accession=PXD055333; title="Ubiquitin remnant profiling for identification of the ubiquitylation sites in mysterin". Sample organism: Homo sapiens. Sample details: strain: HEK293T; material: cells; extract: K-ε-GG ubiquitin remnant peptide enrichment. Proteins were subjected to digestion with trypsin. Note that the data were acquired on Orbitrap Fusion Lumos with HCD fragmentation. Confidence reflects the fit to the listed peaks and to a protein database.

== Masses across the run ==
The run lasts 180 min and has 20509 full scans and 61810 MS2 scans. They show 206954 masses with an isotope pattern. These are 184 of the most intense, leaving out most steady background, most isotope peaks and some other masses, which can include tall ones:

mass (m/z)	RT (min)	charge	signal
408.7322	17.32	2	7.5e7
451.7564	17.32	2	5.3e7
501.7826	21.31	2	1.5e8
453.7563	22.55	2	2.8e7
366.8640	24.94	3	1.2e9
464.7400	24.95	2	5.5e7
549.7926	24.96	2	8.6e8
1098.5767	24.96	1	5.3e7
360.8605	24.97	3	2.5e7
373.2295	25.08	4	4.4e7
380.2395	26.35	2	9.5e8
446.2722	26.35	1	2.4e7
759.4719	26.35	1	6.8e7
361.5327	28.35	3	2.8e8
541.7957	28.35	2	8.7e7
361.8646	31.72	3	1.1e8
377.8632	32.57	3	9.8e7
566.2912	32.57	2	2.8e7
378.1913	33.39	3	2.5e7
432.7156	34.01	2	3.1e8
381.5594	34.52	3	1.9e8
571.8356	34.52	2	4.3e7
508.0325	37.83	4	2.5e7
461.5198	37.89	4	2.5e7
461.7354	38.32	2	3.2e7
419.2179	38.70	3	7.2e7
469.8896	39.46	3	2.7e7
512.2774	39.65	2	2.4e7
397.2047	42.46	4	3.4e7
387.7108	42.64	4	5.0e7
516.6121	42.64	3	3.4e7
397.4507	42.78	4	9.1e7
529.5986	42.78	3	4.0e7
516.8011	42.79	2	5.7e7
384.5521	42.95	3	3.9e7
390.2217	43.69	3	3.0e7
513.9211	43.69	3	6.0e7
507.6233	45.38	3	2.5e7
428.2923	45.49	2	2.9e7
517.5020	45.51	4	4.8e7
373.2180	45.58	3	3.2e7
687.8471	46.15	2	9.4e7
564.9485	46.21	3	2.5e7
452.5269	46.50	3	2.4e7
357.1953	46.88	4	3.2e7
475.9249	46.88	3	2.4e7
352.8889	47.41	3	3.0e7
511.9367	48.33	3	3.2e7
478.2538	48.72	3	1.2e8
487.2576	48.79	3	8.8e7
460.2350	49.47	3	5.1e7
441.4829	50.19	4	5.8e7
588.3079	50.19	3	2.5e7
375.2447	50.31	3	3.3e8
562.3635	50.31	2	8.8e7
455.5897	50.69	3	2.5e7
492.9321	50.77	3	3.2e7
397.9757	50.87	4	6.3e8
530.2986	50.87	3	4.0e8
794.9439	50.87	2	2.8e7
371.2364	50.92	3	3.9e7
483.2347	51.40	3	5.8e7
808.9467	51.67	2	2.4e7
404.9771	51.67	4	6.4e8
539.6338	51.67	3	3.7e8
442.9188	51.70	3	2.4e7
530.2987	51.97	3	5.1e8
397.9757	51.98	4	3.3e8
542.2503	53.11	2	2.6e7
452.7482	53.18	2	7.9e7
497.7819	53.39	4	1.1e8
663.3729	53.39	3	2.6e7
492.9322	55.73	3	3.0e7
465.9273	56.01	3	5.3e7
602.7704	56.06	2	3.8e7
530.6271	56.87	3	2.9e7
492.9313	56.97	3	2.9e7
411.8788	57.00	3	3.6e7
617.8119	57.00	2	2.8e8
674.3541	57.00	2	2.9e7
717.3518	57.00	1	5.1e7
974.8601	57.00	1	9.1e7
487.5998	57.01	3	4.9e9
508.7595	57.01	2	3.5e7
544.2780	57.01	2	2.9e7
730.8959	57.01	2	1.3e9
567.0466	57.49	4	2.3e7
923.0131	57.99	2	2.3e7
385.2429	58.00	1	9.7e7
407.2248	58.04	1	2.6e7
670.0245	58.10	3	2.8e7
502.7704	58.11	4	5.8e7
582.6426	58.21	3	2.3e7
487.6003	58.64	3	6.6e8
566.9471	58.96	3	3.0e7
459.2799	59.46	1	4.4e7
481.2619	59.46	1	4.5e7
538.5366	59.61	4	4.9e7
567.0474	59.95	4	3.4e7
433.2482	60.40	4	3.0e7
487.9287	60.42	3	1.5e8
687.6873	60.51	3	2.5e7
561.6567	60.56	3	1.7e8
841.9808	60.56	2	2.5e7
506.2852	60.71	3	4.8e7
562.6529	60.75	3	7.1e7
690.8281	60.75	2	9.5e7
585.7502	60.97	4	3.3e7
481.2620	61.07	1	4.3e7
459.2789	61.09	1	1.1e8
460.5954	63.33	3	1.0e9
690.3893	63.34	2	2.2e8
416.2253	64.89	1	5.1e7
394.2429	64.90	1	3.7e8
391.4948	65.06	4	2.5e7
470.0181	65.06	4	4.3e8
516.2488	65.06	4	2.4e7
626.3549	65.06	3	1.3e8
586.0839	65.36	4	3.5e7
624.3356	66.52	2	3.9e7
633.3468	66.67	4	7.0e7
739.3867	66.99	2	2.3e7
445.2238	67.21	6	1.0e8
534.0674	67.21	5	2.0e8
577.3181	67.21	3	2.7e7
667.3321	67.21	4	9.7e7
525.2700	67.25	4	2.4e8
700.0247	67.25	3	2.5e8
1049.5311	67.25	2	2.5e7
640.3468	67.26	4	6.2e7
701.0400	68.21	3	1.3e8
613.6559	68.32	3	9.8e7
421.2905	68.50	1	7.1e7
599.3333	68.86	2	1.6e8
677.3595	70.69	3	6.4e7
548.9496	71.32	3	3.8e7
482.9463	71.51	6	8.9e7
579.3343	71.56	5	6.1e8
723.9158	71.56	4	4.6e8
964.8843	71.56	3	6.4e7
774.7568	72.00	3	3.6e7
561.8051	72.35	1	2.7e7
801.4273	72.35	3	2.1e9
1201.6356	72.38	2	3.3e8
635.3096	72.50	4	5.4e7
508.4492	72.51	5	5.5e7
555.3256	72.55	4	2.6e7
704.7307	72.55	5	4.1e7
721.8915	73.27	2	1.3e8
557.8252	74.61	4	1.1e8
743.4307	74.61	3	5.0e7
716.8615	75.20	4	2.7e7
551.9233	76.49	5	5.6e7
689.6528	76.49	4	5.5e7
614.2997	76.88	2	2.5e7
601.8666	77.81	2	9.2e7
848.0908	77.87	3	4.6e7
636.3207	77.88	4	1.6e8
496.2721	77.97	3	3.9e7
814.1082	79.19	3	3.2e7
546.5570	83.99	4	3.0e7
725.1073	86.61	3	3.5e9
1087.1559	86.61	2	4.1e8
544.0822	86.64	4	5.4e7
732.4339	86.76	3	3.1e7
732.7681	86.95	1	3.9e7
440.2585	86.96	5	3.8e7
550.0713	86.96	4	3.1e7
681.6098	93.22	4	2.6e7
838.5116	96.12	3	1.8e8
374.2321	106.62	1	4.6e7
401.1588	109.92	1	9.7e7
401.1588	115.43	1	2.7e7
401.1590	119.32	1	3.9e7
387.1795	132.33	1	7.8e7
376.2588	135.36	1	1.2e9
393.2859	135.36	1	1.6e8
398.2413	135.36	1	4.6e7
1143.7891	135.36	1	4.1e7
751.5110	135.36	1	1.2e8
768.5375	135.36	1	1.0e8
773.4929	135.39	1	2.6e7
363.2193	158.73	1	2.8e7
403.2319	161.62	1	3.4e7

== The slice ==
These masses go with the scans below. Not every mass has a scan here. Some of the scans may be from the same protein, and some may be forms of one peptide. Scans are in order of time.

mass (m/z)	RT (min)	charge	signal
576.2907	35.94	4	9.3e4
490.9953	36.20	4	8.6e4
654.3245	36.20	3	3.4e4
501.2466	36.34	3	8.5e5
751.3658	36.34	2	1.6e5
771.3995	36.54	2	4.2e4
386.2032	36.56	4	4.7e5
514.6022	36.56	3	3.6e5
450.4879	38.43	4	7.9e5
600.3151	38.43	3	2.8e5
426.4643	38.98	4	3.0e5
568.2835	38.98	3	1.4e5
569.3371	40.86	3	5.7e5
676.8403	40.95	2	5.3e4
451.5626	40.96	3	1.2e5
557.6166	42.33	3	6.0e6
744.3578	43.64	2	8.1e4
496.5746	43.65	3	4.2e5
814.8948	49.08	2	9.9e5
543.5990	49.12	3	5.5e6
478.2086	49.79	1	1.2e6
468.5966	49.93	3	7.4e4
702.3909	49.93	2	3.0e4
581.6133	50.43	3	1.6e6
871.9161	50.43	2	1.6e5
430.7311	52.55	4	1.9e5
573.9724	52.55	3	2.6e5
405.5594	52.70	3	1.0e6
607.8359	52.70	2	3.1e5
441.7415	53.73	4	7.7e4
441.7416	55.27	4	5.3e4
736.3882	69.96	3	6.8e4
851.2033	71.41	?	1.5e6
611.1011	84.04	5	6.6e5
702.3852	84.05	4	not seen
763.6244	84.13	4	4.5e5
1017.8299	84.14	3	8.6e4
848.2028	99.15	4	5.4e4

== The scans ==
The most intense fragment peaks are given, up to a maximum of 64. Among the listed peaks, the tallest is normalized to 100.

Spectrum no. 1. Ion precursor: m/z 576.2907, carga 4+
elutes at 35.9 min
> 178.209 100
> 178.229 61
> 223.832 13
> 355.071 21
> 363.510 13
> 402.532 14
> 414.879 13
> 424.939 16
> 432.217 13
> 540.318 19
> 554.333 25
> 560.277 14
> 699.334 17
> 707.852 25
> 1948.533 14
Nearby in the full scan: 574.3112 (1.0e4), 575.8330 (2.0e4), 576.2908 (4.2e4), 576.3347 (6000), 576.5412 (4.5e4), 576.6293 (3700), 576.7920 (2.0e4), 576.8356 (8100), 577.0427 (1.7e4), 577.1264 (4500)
Interpretation: QGRPK(gg)AQHQDPGLGGTQEGAR [60%]
Assigned peaks:
  432.217 y4+
  560.277 y5+
  707.852 b12++
  699.334 b12-NH3++

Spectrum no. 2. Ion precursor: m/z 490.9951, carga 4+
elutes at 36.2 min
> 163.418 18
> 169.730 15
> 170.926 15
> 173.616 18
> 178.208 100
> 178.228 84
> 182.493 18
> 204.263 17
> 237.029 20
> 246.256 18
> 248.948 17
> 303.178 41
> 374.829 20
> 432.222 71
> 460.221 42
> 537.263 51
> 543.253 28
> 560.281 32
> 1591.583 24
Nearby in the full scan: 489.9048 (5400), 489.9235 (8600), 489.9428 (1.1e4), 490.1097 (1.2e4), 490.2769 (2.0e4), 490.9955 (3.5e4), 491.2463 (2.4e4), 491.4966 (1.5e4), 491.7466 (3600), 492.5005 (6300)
Interpretation: PK(gg)AQHQDPGLGGTQEGAR [90%]
Assigned peaks:
  303.178 y3+
  432.222 y4+
  560.281 y5+
  460.221 b7++
  537.263 b9++
  543.253 y5-NH3+

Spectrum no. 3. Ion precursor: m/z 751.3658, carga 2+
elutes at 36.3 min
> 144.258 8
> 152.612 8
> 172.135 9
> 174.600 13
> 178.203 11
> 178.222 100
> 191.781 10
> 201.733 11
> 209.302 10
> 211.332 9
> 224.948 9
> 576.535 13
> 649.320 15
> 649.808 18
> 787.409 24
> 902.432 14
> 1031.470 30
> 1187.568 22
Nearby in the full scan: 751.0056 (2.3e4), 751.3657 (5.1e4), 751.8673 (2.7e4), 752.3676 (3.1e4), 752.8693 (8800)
Interpretation: VSQGVEDGPDTK(gg)R [90%]
Assigned peaks:
  787.409 y6+
  902.432 y7+
  1031.470 y8+
  1187.568 y10+
  649.320 y11-H2O++
  649.808 y11-NH3++

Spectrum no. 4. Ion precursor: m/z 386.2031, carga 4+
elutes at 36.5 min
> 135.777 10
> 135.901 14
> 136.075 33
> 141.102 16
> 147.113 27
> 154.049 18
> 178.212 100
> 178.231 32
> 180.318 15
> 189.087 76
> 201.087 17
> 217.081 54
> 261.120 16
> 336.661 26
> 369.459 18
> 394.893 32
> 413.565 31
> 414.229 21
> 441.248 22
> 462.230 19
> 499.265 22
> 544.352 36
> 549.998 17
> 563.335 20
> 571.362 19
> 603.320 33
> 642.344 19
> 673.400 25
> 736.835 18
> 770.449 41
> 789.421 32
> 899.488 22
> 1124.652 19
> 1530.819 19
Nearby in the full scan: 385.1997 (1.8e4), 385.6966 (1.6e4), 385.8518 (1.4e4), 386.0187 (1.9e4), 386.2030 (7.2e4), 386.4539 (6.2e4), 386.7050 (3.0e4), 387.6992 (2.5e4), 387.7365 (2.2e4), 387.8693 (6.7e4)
Interpretation: SESPK(gg)EPEQLRK [99%]
Assigned peaks:
  147.113 y1+
  544.352 y4+
  673.400 y5+
  770.449 y6+
  899.488 y7+
  413.565 y9+++
  217.081 b2+
  441.248 y7-H2O++
  189.087 a2+

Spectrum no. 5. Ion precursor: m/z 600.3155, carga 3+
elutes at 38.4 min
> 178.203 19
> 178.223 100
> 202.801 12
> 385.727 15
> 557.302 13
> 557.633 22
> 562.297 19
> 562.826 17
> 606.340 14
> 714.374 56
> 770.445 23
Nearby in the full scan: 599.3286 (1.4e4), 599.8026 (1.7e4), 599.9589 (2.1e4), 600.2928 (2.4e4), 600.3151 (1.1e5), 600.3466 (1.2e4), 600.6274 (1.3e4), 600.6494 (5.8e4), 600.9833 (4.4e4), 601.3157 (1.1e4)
Interpretation: (ac)-SK(gg)SESPKEPEQLRK [90%]
Assigned peaks:
  770.445 y6+
  385.727 y6++
  562.826 y9++
  606.340 y10++
  714.374 y12++

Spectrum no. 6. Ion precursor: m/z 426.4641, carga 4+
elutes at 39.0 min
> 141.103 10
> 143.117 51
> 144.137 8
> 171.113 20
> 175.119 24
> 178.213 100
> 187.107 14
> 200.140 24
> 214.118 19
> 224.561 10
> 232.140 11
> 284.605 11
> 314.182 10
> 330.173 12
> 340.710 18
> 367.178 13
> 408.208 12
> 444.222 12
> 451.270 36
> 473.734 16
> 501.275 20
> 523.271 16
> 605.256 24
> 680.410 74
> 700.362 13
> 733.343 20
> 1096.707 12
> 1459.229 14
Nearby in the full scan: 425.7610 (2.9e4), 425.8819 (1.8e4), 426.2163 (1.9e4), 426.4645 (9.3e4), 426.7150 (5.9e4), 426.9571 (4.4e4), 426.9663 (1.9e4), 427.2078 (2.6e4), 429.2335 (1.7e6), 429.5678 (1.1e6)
Interpretation: SK(gg)NVDVNVKDEEGR [99%]
Assigned peaks:
  175.119 y1+
  232.140 y2+
  605.256 y5+
  733.343 y6+
  367.178 y6++
  473.734 y8++
  523.271 y9++
  330.173 b2+
  444.222 b3+

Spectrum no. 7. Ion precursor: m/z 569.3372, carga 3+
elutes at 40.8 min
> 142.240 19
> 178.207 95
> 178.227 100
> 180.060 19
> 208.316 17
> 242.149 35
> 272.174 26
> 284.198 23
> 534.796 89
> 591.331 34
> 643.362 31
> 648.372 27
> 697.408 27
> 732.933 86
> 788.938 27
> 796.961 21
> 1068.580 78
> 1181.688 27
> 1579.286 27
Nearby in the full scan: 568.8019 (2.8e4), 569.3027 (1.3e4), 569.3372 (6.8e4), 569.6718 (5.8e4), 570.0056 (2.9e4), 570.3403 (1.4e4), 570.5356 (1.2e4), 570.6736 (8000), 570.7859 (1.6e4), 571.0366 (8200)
Interpretation: no peptide assigned

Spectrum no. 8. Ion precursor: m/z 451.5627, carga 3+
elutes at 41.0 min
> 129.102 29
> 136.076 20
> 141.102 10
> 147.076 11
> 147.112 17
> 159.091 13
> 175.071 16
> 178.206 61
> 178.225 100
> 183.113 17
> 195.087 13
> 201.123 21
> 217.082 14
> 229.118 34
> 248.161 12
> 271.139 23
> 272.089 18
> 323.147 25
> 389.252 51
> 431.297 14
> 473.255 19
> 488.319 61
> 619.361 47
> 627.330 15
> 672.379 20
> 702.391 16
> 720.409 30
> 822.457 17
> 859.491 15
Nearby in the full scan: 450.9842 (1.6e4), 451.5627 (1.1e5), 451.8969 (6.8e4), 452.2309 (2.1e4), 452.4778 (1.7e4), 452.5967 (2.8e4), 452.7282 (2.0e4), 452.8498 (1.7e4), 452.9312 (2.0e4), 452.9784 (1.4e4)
Interpretation: LDSSETTMVK(gg)K [98%]
Assigned peaks:
  147.112 y1+
  389.252 y2+
  488.319 y3+
  619.361 y4+
  720.409 y5+
  229.118 b2+
  129.102 y1-H2O+
  702.391 y5-H2O+
  201.123 a2+
  473.255 internal MVK(gg)

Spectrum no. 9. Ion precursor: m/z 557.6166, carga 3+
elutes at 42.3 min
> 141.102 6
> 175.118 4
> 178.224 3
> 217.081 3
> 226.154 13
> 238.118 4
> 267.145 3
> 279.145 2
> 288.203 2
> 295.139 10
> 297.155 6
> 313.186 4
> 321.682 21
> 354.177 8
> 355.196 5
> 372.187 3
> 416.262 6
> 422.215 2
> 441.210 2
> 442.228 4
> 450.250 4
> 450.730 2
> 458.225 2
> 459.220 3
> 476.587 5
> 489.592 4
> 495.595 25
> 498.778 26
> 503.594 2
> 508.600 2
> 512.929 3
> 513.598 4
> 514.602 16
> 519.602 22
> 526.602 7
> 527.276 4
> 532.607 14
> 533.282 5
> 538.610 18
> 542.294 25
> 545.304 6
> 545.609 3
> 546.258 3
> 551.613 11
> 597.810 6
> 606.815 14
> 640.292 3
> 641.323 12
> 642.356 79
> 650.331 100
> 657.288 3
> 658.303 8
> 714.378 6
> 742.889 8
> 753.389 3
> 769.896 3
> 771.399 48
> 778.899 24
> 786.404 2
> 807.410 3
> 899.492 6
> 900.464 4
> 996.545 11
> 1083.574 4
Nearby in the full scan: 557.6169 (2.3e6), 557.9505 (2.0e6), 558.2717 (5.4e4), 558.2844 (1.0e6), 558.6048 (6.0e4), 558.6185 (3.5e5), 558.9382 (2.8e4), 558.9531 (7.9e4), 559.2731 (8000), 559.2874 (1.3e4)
Against scan 5, the neutral mass is about 128.10 Da lighter. Moved by the same mass, divided by the ion's charge: that scan's y6+ to 642.356 (y5+ here), y6++ to 321.682 (y5++ here), y9++ to 498.778 (y8++ here), y10++ to 542.294 (y9++ here), y12++ to 650.331 (y11++ here).
Interpretation: (ac)-SK(gg)SESPKEPEQLR [99%]
Assigned peaks:
  175.118 y1+
  288.203 y2+
  416.262 y3+
  545.304 y4+
  642.356 y5+
  321.682 y5++
  771.399 y6+
  899.492 y7+
  450.250 y7++
  996.545 y8+
  498.778 y8++
  1083.574 y9+
  542.294 y9++
  606.815 y10++
  650.331 y11++
  514.602 y12+++
  372.187 b2+
  459.220 b3+
  450.730 b7++
  753.389 y6-H2O+
  533.282 y9-H2O++
  597.810 y10-H2O++
  641.323 y11-H2O++
  354.177 b2-H2O+
  441.210 b3-H2O+
  657.288 b5-H2O+
  551.613 precursor-H2O+++
  217.081 internal SE
  226.154 internal PK
  313.186 internal SPK
  355.196 internal PKE
  442.228 internal ESPK

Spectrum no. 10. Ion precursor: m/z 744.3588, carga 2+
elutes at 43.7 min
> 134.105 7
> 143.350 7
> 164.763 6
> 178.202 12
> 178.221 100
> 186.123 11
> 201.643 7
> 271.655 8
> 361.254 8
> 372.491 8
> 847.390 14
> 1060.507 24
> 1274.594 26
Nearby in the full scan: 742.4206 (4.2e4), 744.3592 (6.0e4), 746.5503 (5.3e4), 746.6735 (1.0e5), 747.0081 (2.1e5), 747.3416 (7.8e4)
Interpretation: NVDVNVK(gg)DEEGR [90%]
Assigned peaks:
  847.390 y6+
  1060.507 y8+
  1274.594 y10+
  186.123 a2+

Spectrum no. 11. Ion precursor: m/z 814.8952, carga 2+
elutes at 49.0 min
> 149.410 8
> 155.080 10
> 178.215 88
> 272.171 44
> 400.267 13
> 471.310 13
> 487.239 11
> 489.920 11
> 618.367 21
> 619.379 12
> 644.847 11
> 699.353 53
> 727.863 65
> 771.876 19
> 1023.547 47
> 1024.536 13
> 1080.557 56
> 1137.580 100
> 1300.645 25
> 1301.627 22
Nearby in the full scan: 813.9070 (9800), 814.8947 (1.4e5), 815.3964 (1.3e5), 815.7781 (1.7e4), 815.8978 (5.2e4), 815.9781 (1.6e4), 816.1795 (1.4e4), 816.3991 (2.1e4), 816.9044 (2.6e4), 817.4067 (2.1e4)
Interpretation: SSGPYGGGGQYFAKPR [99%]
Assigned peaks:
  272.171 y2+
  400.267 y3+
  618.367 y5+
  1023.547 y9+
  1080.557 y10+
  1137.580 y11+
  1300.645 y12+
  699.353 y13++
  727.863 y14++
  155.080 internal GP

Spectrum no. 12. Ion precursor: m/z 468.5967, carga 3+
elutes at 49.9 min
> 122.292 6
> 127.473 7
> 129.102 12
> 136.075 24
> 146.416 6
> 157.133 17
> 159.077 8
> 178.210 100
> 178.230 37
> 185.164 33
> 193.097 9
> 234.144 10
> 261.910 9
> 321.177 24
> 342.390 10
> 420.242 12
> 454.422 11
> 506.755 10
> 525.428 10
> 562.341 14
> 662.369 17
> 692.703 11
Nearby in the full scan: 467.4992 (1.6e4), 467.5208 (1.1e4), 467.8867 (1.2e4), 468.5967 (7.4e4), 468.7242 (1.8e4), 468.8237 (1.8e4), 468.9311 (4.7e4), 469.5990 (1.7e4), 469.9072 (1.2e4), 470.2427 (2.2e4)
Interpretation: VLADTK(gg)ELVSSK [90%]
Assigned peaks:
  234.144 y2+
  321.177 y3+
  420.242 y4+
  662.369 y6+
  129.102 y1-H2O+
  185.164 a2+

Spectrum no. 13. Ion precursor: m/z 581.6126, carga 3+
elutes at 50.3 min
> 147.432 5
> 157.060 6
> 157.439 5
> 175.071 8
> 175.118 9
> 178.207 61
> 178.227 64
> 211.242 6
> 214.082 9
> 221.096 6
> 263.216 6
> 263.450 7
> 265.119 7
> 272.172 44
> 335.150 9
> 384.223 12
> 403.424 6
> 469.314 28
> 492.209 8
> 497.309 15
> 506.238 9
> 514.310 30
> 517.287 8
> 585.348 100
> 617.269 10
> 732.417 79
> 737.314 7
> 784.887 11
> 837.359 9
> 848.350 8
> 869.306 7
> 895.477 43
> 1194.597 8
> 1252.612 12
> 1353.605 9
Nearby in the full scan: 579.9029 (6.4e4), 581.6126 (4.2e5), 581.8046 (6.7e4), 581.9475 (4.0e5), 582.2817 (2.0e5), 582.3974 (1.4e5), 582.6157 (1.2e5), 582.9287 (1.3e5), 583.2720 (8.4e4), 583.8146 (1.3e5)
Compared with scan 11, the neutral mass is about 114.04 Da heavier. Shared peaks include scan 11's y2+. Shifted by that mass, divided by the ion's charge: scan 11's y3+ to 514.310, y5+ to 732.417, y10+ to 1194.597, y14++ to 784.887.
Interpretation: SSGPYGGGGQYFAK(gg)PR [99%]
Assigned peaks:
  175.118 y1+
  272.172 y2+
  514.310 y3+
  585.348 y4+
  732.417 y5+
  895.477 y6+
  1194.597 y10+
  784.887 y14++
  175.071 b2+
  492.209 b5+
  848.350 b10+
  157.060 b2-H2O+
  214.082 b3-H2O+

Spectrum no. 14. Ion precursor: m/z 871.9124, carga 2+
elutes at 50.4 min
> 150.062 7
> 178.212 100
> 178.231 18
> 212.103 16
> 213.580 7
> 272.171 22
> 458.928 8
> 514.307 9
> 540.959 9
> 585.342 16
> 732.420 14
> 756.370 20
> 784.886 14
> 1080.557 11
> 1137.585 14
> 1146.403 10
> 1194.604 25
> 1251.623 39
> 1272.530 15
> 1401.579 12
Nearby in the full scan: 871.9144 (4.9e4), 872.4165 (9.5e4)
The same neutral mass as scan 13, in a different charge state and at about the same time. Shared peaks include that scan's y2+, y3+, y4+, y5+, y10+ and y14++.
Interpretation: SSGPYGGGGQYFAK(gg)PR [99%]
Assigned peaks:
  272.171 y2+
  514.307 y3+
  585.342 y4+
  732.420 y5+
  1080.557 y8+
  1137.585 y9+
  1194.604 y10+
  1251.623 y11+
  756.370 y13++
  784.886 y14++

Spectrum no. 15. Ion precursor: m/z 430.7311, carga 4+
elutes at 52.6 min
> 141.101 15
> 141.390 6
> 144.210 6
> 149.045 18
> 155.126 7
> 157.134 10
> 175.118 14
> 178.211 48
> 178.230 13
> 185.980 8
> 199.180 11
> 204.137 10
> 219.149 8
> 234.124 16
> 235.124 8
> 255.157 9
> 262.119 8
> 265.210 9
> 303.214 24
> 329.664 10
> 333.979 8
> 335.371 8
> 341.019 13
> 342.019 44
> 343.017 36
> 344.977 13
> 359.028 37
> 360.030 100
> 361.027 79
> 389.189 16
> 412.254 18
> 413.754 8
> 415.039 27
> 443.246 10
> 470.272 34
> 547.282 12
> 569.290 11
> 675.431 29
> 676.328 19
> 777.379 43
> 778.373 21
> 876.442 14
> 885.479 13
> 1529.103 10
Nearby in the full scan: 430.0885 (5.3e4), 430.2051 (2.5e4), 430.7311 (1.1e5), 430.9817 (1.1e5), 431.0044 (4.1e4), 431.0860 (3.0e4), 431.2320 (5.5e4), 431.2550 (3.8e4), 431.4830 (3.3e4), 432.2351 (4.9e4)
Interpretation: K(gg)GVAINFVTEEDKR [99%]
Assigned peaks:
  175.118 y1+
  303.214 y2+
  547.282 y4+
  676.328 y5+
  777.379 y6+
  389.189 y6++
  876.442 y7+
  569.290 y9++
  470.272 b4+
  329.664 y5-H2O++

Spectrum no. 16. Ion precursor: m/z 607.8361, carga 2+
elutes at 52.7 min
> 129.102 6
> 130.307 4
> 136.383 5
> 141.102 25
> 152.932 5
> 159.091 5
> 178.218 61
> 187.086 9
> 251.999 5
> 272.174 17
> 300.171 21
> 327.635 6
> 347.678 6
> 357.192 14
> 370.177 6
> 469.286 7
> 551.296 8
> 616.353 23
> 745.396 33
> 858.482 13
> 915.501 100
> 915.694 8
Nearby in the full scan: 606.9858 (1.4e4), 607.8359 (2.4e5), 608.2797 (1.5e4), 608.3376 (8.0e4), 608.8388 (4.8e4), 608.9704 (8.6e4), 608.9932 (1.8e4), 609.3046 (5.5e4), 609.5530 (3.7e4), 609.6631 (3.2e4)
Interpretation: LWGLEAQK(gg)R [99%]
Assigned peaks:
  616.353 y4+
  745.396 y5+
  858.482 y6+
  915.501 y7+
  551.296 y8++
  300.171 b2+
  357.192 b3+
  272.174 a2+
  159.091 imm. W

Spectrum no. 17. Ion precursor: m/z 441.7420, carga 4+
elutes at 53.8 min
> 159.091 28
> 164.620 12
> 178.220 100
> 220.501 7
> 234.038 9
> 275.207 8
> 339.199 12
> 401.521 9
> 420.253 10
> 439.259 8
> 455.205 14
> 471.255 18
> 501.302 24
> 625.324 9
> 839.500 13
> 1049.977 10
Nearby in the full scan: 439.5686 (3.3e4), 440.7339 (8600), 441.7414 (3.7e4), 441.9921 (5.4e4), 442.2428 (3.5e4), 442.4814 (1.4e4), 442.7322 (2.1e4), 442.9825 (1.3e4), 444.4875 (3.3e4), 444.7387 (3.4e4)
Interpretation: K(gg)LDPGWNPQIPEKK [90%]
Assigned peaks:
  275.207 y2+
  501.302 y4+
  839.500 y7+
  420.253 y7++
  471.255 b3+
  625.324 b5+
  339.199 b2-NH3+
  455.205 internal PGWN
  159.091 imm. W

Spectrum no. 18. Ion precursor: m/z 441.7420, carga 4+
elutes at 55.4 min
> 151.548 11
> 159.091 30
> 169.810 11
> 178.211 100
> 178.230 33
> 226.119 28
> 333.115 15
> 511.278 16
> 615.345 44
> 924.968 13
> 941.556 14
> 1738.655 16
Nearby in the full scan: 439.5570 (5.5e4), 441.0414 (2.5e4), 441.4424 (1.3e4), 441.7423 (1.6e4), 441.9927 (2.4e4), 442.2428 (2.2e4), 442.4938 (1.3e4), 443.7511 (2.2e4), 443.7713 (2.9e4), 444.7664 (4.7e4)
Interpretation: KLDPGWNPQIPEK(gg)K [55%]; alternatively KLDPGWNPQIPEKK(gg) [5%]
The peaks do not settle the modification site.
Assigned peaks (top candidate):
  615.345 y4+
  511.278 b5+
  159.091 imm. W

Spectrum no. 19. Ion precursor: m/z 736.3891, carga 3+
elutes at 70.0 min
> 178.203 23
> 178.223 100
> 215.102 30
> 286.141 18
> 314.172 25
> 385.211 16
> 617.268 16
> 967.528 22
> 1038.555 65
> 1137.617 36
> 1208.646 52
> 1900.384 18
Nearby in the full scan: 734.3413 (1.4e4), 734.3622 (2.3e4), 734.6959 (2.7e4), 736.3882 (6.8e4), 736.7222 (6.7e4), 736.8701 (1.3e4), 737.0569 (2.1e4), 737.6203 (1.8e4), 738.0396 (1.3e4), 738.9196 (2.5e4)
Interpretation: VDVAVNC(cam)AGIAVASK(gg)TYNLK [90%]
Assigned peaks:
  967.528 y7+
  1038.555 y8+
  1137.617 y9+
  1208.646 y10+
  215.102 b2+
  314.172 b3+
  385.211 b4+
  286.141 internal DVA

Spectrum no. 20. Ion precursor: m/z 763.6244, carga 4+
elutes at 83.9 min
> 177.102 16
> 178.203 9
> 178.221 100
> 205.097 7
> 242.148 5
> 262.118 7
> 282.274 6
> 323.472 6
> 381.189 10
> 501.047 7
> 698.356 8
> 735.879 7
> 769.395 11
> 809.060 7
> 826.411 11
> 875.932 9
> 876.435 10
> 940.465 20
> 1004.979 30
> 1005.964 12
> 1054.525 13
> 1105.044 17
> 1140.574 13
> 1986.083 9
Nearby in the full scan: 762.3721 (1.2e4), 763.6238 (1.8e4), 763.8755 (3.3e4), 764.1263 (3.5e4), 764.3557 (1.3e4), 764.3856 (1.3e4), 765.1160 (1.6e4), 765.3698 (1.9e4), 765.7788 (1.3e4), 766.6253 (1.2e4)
Interpretation: GFGFVTYATVEEVDAAMNARPHK(gg)VDGR [90%]
Assigned peaks:
  826.411 y14++
  875.932 y15++
  940.465 y16++
  1004.979 y17++
  1054.525 y18++
  1105.044 y19++
  1140.574 y20++
  205.097 b2+
  262.118 b3+
  177.102 a2+
  876.435 y15++ isotope

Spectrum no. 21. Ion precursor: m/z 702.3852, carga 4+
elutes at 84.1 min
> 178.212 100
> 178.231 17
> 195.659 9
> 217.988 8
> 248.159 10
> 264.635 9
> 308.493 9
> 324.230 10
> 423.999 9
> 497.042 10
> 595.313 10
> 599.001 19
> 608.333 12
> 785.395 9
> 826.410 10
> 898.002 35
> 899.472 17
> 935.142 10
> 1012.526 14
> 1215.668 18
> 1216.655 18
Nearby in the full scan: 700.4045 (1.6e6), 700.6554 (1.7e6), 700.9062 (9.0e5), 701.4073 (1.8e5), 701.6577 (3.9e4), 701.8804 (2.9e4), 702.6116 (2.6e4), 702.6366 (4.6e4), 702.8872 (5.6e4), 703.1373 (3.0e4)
Interpretation: GLDKLEENLPILQQPTEK(gg)VLADTK [60%]
Assigned peaks:
  248.159 y2+
  1215.668 y10+
  608.333 y10++
  898.002 y15++
  599.001 y15+++
  785.395 b7+
  1012.526 b9+

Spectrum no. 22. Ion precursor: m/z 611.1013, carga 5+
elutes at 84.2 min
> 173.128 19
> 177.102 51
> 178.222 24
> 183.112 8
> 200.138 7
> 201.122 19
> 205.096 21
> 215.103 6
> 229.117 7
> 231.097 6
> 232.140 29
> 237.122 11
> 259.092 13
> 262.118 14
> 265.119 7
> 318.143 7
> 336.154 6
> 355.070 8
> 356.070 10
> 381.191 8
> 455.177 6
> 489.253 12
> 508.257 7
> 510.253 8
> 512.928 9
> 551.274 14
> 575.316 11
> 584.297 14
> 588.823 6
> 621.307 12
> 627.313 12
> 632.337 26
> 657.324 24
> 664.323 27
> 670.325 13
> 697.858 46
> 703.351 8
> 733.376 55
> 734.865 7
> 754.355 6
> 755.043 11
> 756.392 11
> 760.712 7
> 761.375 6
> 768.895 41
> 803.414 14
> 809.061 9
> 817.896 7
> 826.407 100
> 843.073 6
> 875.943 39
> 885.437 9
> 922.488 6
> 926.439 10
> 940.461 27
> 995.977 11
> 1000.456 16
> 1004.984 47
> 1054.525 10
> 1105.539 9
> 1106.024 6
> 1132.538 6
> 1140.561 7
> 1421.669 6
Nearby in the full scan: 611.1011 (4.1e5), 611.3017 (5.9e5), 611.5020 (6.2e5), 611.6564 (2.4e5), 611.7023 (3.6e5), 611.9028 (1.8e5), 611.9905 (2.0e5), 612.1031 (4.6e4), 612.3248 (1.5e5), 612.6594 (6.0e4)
Same neutral mass as scan 20, at another charge and at about the same time. The peaks in common include that scan's b2+, b3+, y14++, y15++, y16++, y17++, y18++ and y20++.
Interpretation: GFGFVTYATVEEVDAAMNARPHK(gg)VDGR [99%]
Assigned peaks:
  232.140 y2+
  922.488 y7+
  575.316 y9++
  632.337 y10++
  697.858 y11++
  733.376 y12++
  489.253 y12+++
  768.895 y13++
  512.928 y13+++
  826.407 y14++
  551.274 y14+++
  875.943 y15++
  584.297 y15+++
  940.461 y16++
  627.313 y16+++
  1004.984 y17++
  670.325 y17+++
  1054.525 y18++
  703.351 y18+++
  1140.561 y20++
  760.712 y20+++
  205.096 b2+
  262.118 b3+
  508.257 b5+
  817.896 y14-NH3++
  995.977 y17-H2O++
  754.355 b7-H2O+
  926.439 b9-H2O+
  177.102 a2+
  173.128 internal VT-CO
  183.112 internal VT-H2O
  201.122 internal VT
  215.103 internal VD
  229.117 internal VE
  231.097 internal EE-CO
  237.122 internal TY-CO
  259.092 internal EE
  265.119 internal TY
  318.143 internal TYA-H2O
  336.154 internal TYA

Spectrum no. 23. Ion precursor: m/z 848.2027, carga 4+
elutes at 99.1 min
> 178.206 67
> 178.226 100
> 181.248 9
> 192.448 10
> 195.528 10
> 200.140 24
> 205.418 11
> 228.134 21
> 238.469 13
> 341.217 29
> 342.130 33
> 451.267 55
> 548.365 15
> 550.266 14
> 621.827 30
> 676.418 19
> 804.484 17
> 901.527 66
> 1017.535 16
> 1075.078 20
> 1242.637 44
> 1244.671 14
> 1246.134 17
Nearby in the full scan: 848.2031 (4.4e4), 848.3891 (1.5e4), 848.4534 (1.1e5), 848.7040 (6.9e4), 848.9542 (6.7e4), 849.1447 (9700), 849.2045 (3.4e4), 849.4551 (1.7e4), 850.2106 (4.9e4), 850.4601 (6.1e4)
Interpretation: NLILAGVK(gg)GLTMLDHEQVTPEDPGAQFLIR [60%]
Assigned peaks:
  548.365 y4+
  676.418 y5+
  804.484 y7+
  901.527 y8+
  451.267 y8++
  1242.637 y11+
  621.827 y11++
  228.134 b2+
  341.217 b3+
  200.140 a2+
  342.130 internal PED

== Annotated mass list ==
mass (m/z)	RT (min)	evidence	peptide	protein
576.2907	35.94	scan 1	QGRPK(gg)AQHQDPGLGGTQEGAR (uncertain)	DNAJB2, if the peptide is right
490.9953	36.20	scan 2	PK(gg)AQHQDPGLGGTQEGAR	DNAJB2
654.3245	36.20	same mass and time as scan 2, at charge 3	PK(gg)AQHQDPGLGGTQEGAR	DNAJB2
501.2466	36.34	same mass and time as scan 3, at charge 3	VSQGVEDGPDTK(gg)R	SAE1
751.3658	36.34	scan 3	VSQGVEDGPDTK(gg)R	SAE1
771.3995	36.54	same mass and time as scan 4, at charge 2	SESPK(gg)EPEQLRK	HNRNPA1 (or a close relative)
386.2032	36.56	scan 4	SESPK(gg)EPEQLRK	HNRNPA1 (or a close relative)
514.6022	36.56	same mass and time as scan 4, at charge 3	SESPK(gg)EPEQLRK	HNRNPA1 (or a close relative)
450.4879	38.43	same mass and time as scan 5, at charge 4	(ac)-SK(gg)SESPKEPEQLRK	HNRNPA1 (or a close relative)
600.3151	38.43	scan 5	(ac)-SK(gg)SESPKEPEQLRK	HNRNPA1 (or a close relative)
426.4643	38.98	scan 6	SK(gg)NVDVNVKDEEGR	ACBD6
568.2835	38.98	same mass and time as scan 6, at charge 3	SK(gg)NVDVNVKDEEGR	ACBD6
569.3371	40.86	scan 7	unknown	-
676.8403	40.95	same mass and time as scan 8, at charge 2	LDSSETTMVK(gg)K	SAE1
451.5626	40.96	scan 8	LDSSETTMVK(gg)K	SAE1
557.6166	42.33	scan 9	(ac)-SK(gg)SESPKEPEQLR	HNRNPA1 (or a close relative)
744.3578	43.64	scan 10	NVDVNVK(gg)DEEGR	ACBD6
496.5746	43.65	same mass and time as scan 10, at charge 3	NVDVNVK(gg)DEEGR	ACBD6
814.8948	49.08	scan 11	SSGPYGGGGQYFAKPR	HNRNPA1
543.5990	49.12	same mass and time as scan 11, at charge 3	SSGPYGGGGQYFAKPR	HNRNPA1
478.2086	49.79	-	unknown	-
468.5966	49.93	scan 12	VLADTK(gg)ELVSSK	PLIN3
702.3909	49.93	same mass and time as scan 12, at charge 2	VLADTK(gg)ELVSSK	PLIN3
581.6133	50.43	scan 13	SSGPYGGGGQYFAK(gg)PR	HNRNPA1
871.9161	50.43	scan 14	SSGPYGGGGQYFAK(gg)PR	HNRNPA1
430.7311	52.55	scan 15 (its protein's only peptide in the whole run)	K(gg)GVAINFVTEEDKR	EIF4A2 (rests on one peptide)
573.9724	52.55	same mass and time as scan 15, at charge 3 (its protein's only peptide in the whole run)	K(gg)GVAINFVTEEDKR	EIF4A2 (rests on one peptide)
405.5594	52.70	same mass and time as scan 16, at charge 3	LWGLEAQK(gg)R	SAE1
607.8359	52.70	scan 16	LWGLEAQK(gg)R	SAE1
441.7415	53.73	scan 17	K(gg)LDPGWNPQIPEKK	ACBD6
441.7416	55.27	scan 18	KLDPGWNPQIPEK(gg)K (uncertain)	ACBD6, if the peptide is right
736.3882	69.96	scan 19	VDVAVNC(cam)AGIAVASK(gg)TYNLK	HSD17B10
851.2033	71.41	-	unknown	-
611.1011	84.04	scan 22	GFGFVTYATVEEVDAAMNARPHK(gg)VDGR	HNRNPA1 (or a close relative)
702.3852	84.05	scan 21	GLDKLEENLPILQQPTEK(gg)VLADTK (uncertain)	PLIN3, if the peptide is right
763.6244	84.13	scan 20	GFGFVTYATVEEVDAAMNARPHK(gg)VDGR	HNRNPA1 (or a close relative)
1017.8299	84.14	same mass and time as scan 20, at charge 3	GFGFVTYATVEEVDAAMNARPHK(gg)VDGR	HNRNPA1 (or a close relative)
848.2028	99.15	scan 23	NLILAGVK(gg)GLTMLDHEQVTPEDPGAQFLIR (uncertain)	SAE1, if the peptide is right

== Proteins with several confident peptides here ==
- Scans 3, 8 and 16: 3 peptides of SUMO-activating enzyme subunit 1 (SAE1, Q9UBE0). These scans cover residues 25-33, 184-196 and 199-209 of its 346 residues. Scan 23 may belong here too.
- Scans 4, 5, 9, 11, 13, 14, 20 and 22: 5 peptides of Heterogeneous nuclear ribonucleoprotein A1 (HNRNPA1, P09651). These scans cover residues 2-15, 56-82 and 337-352 of its 372 residues. 4 of the peptides could also come from a close relative.
- Scans 6, 10 and 17: 3 peptides of Acyl-CoA-binding domain-containing protein 6 (ACBD6, Q9BR61). These scans cover residues 120-133 and 180-193 of its 282 residues. Scan 18 may belong here too.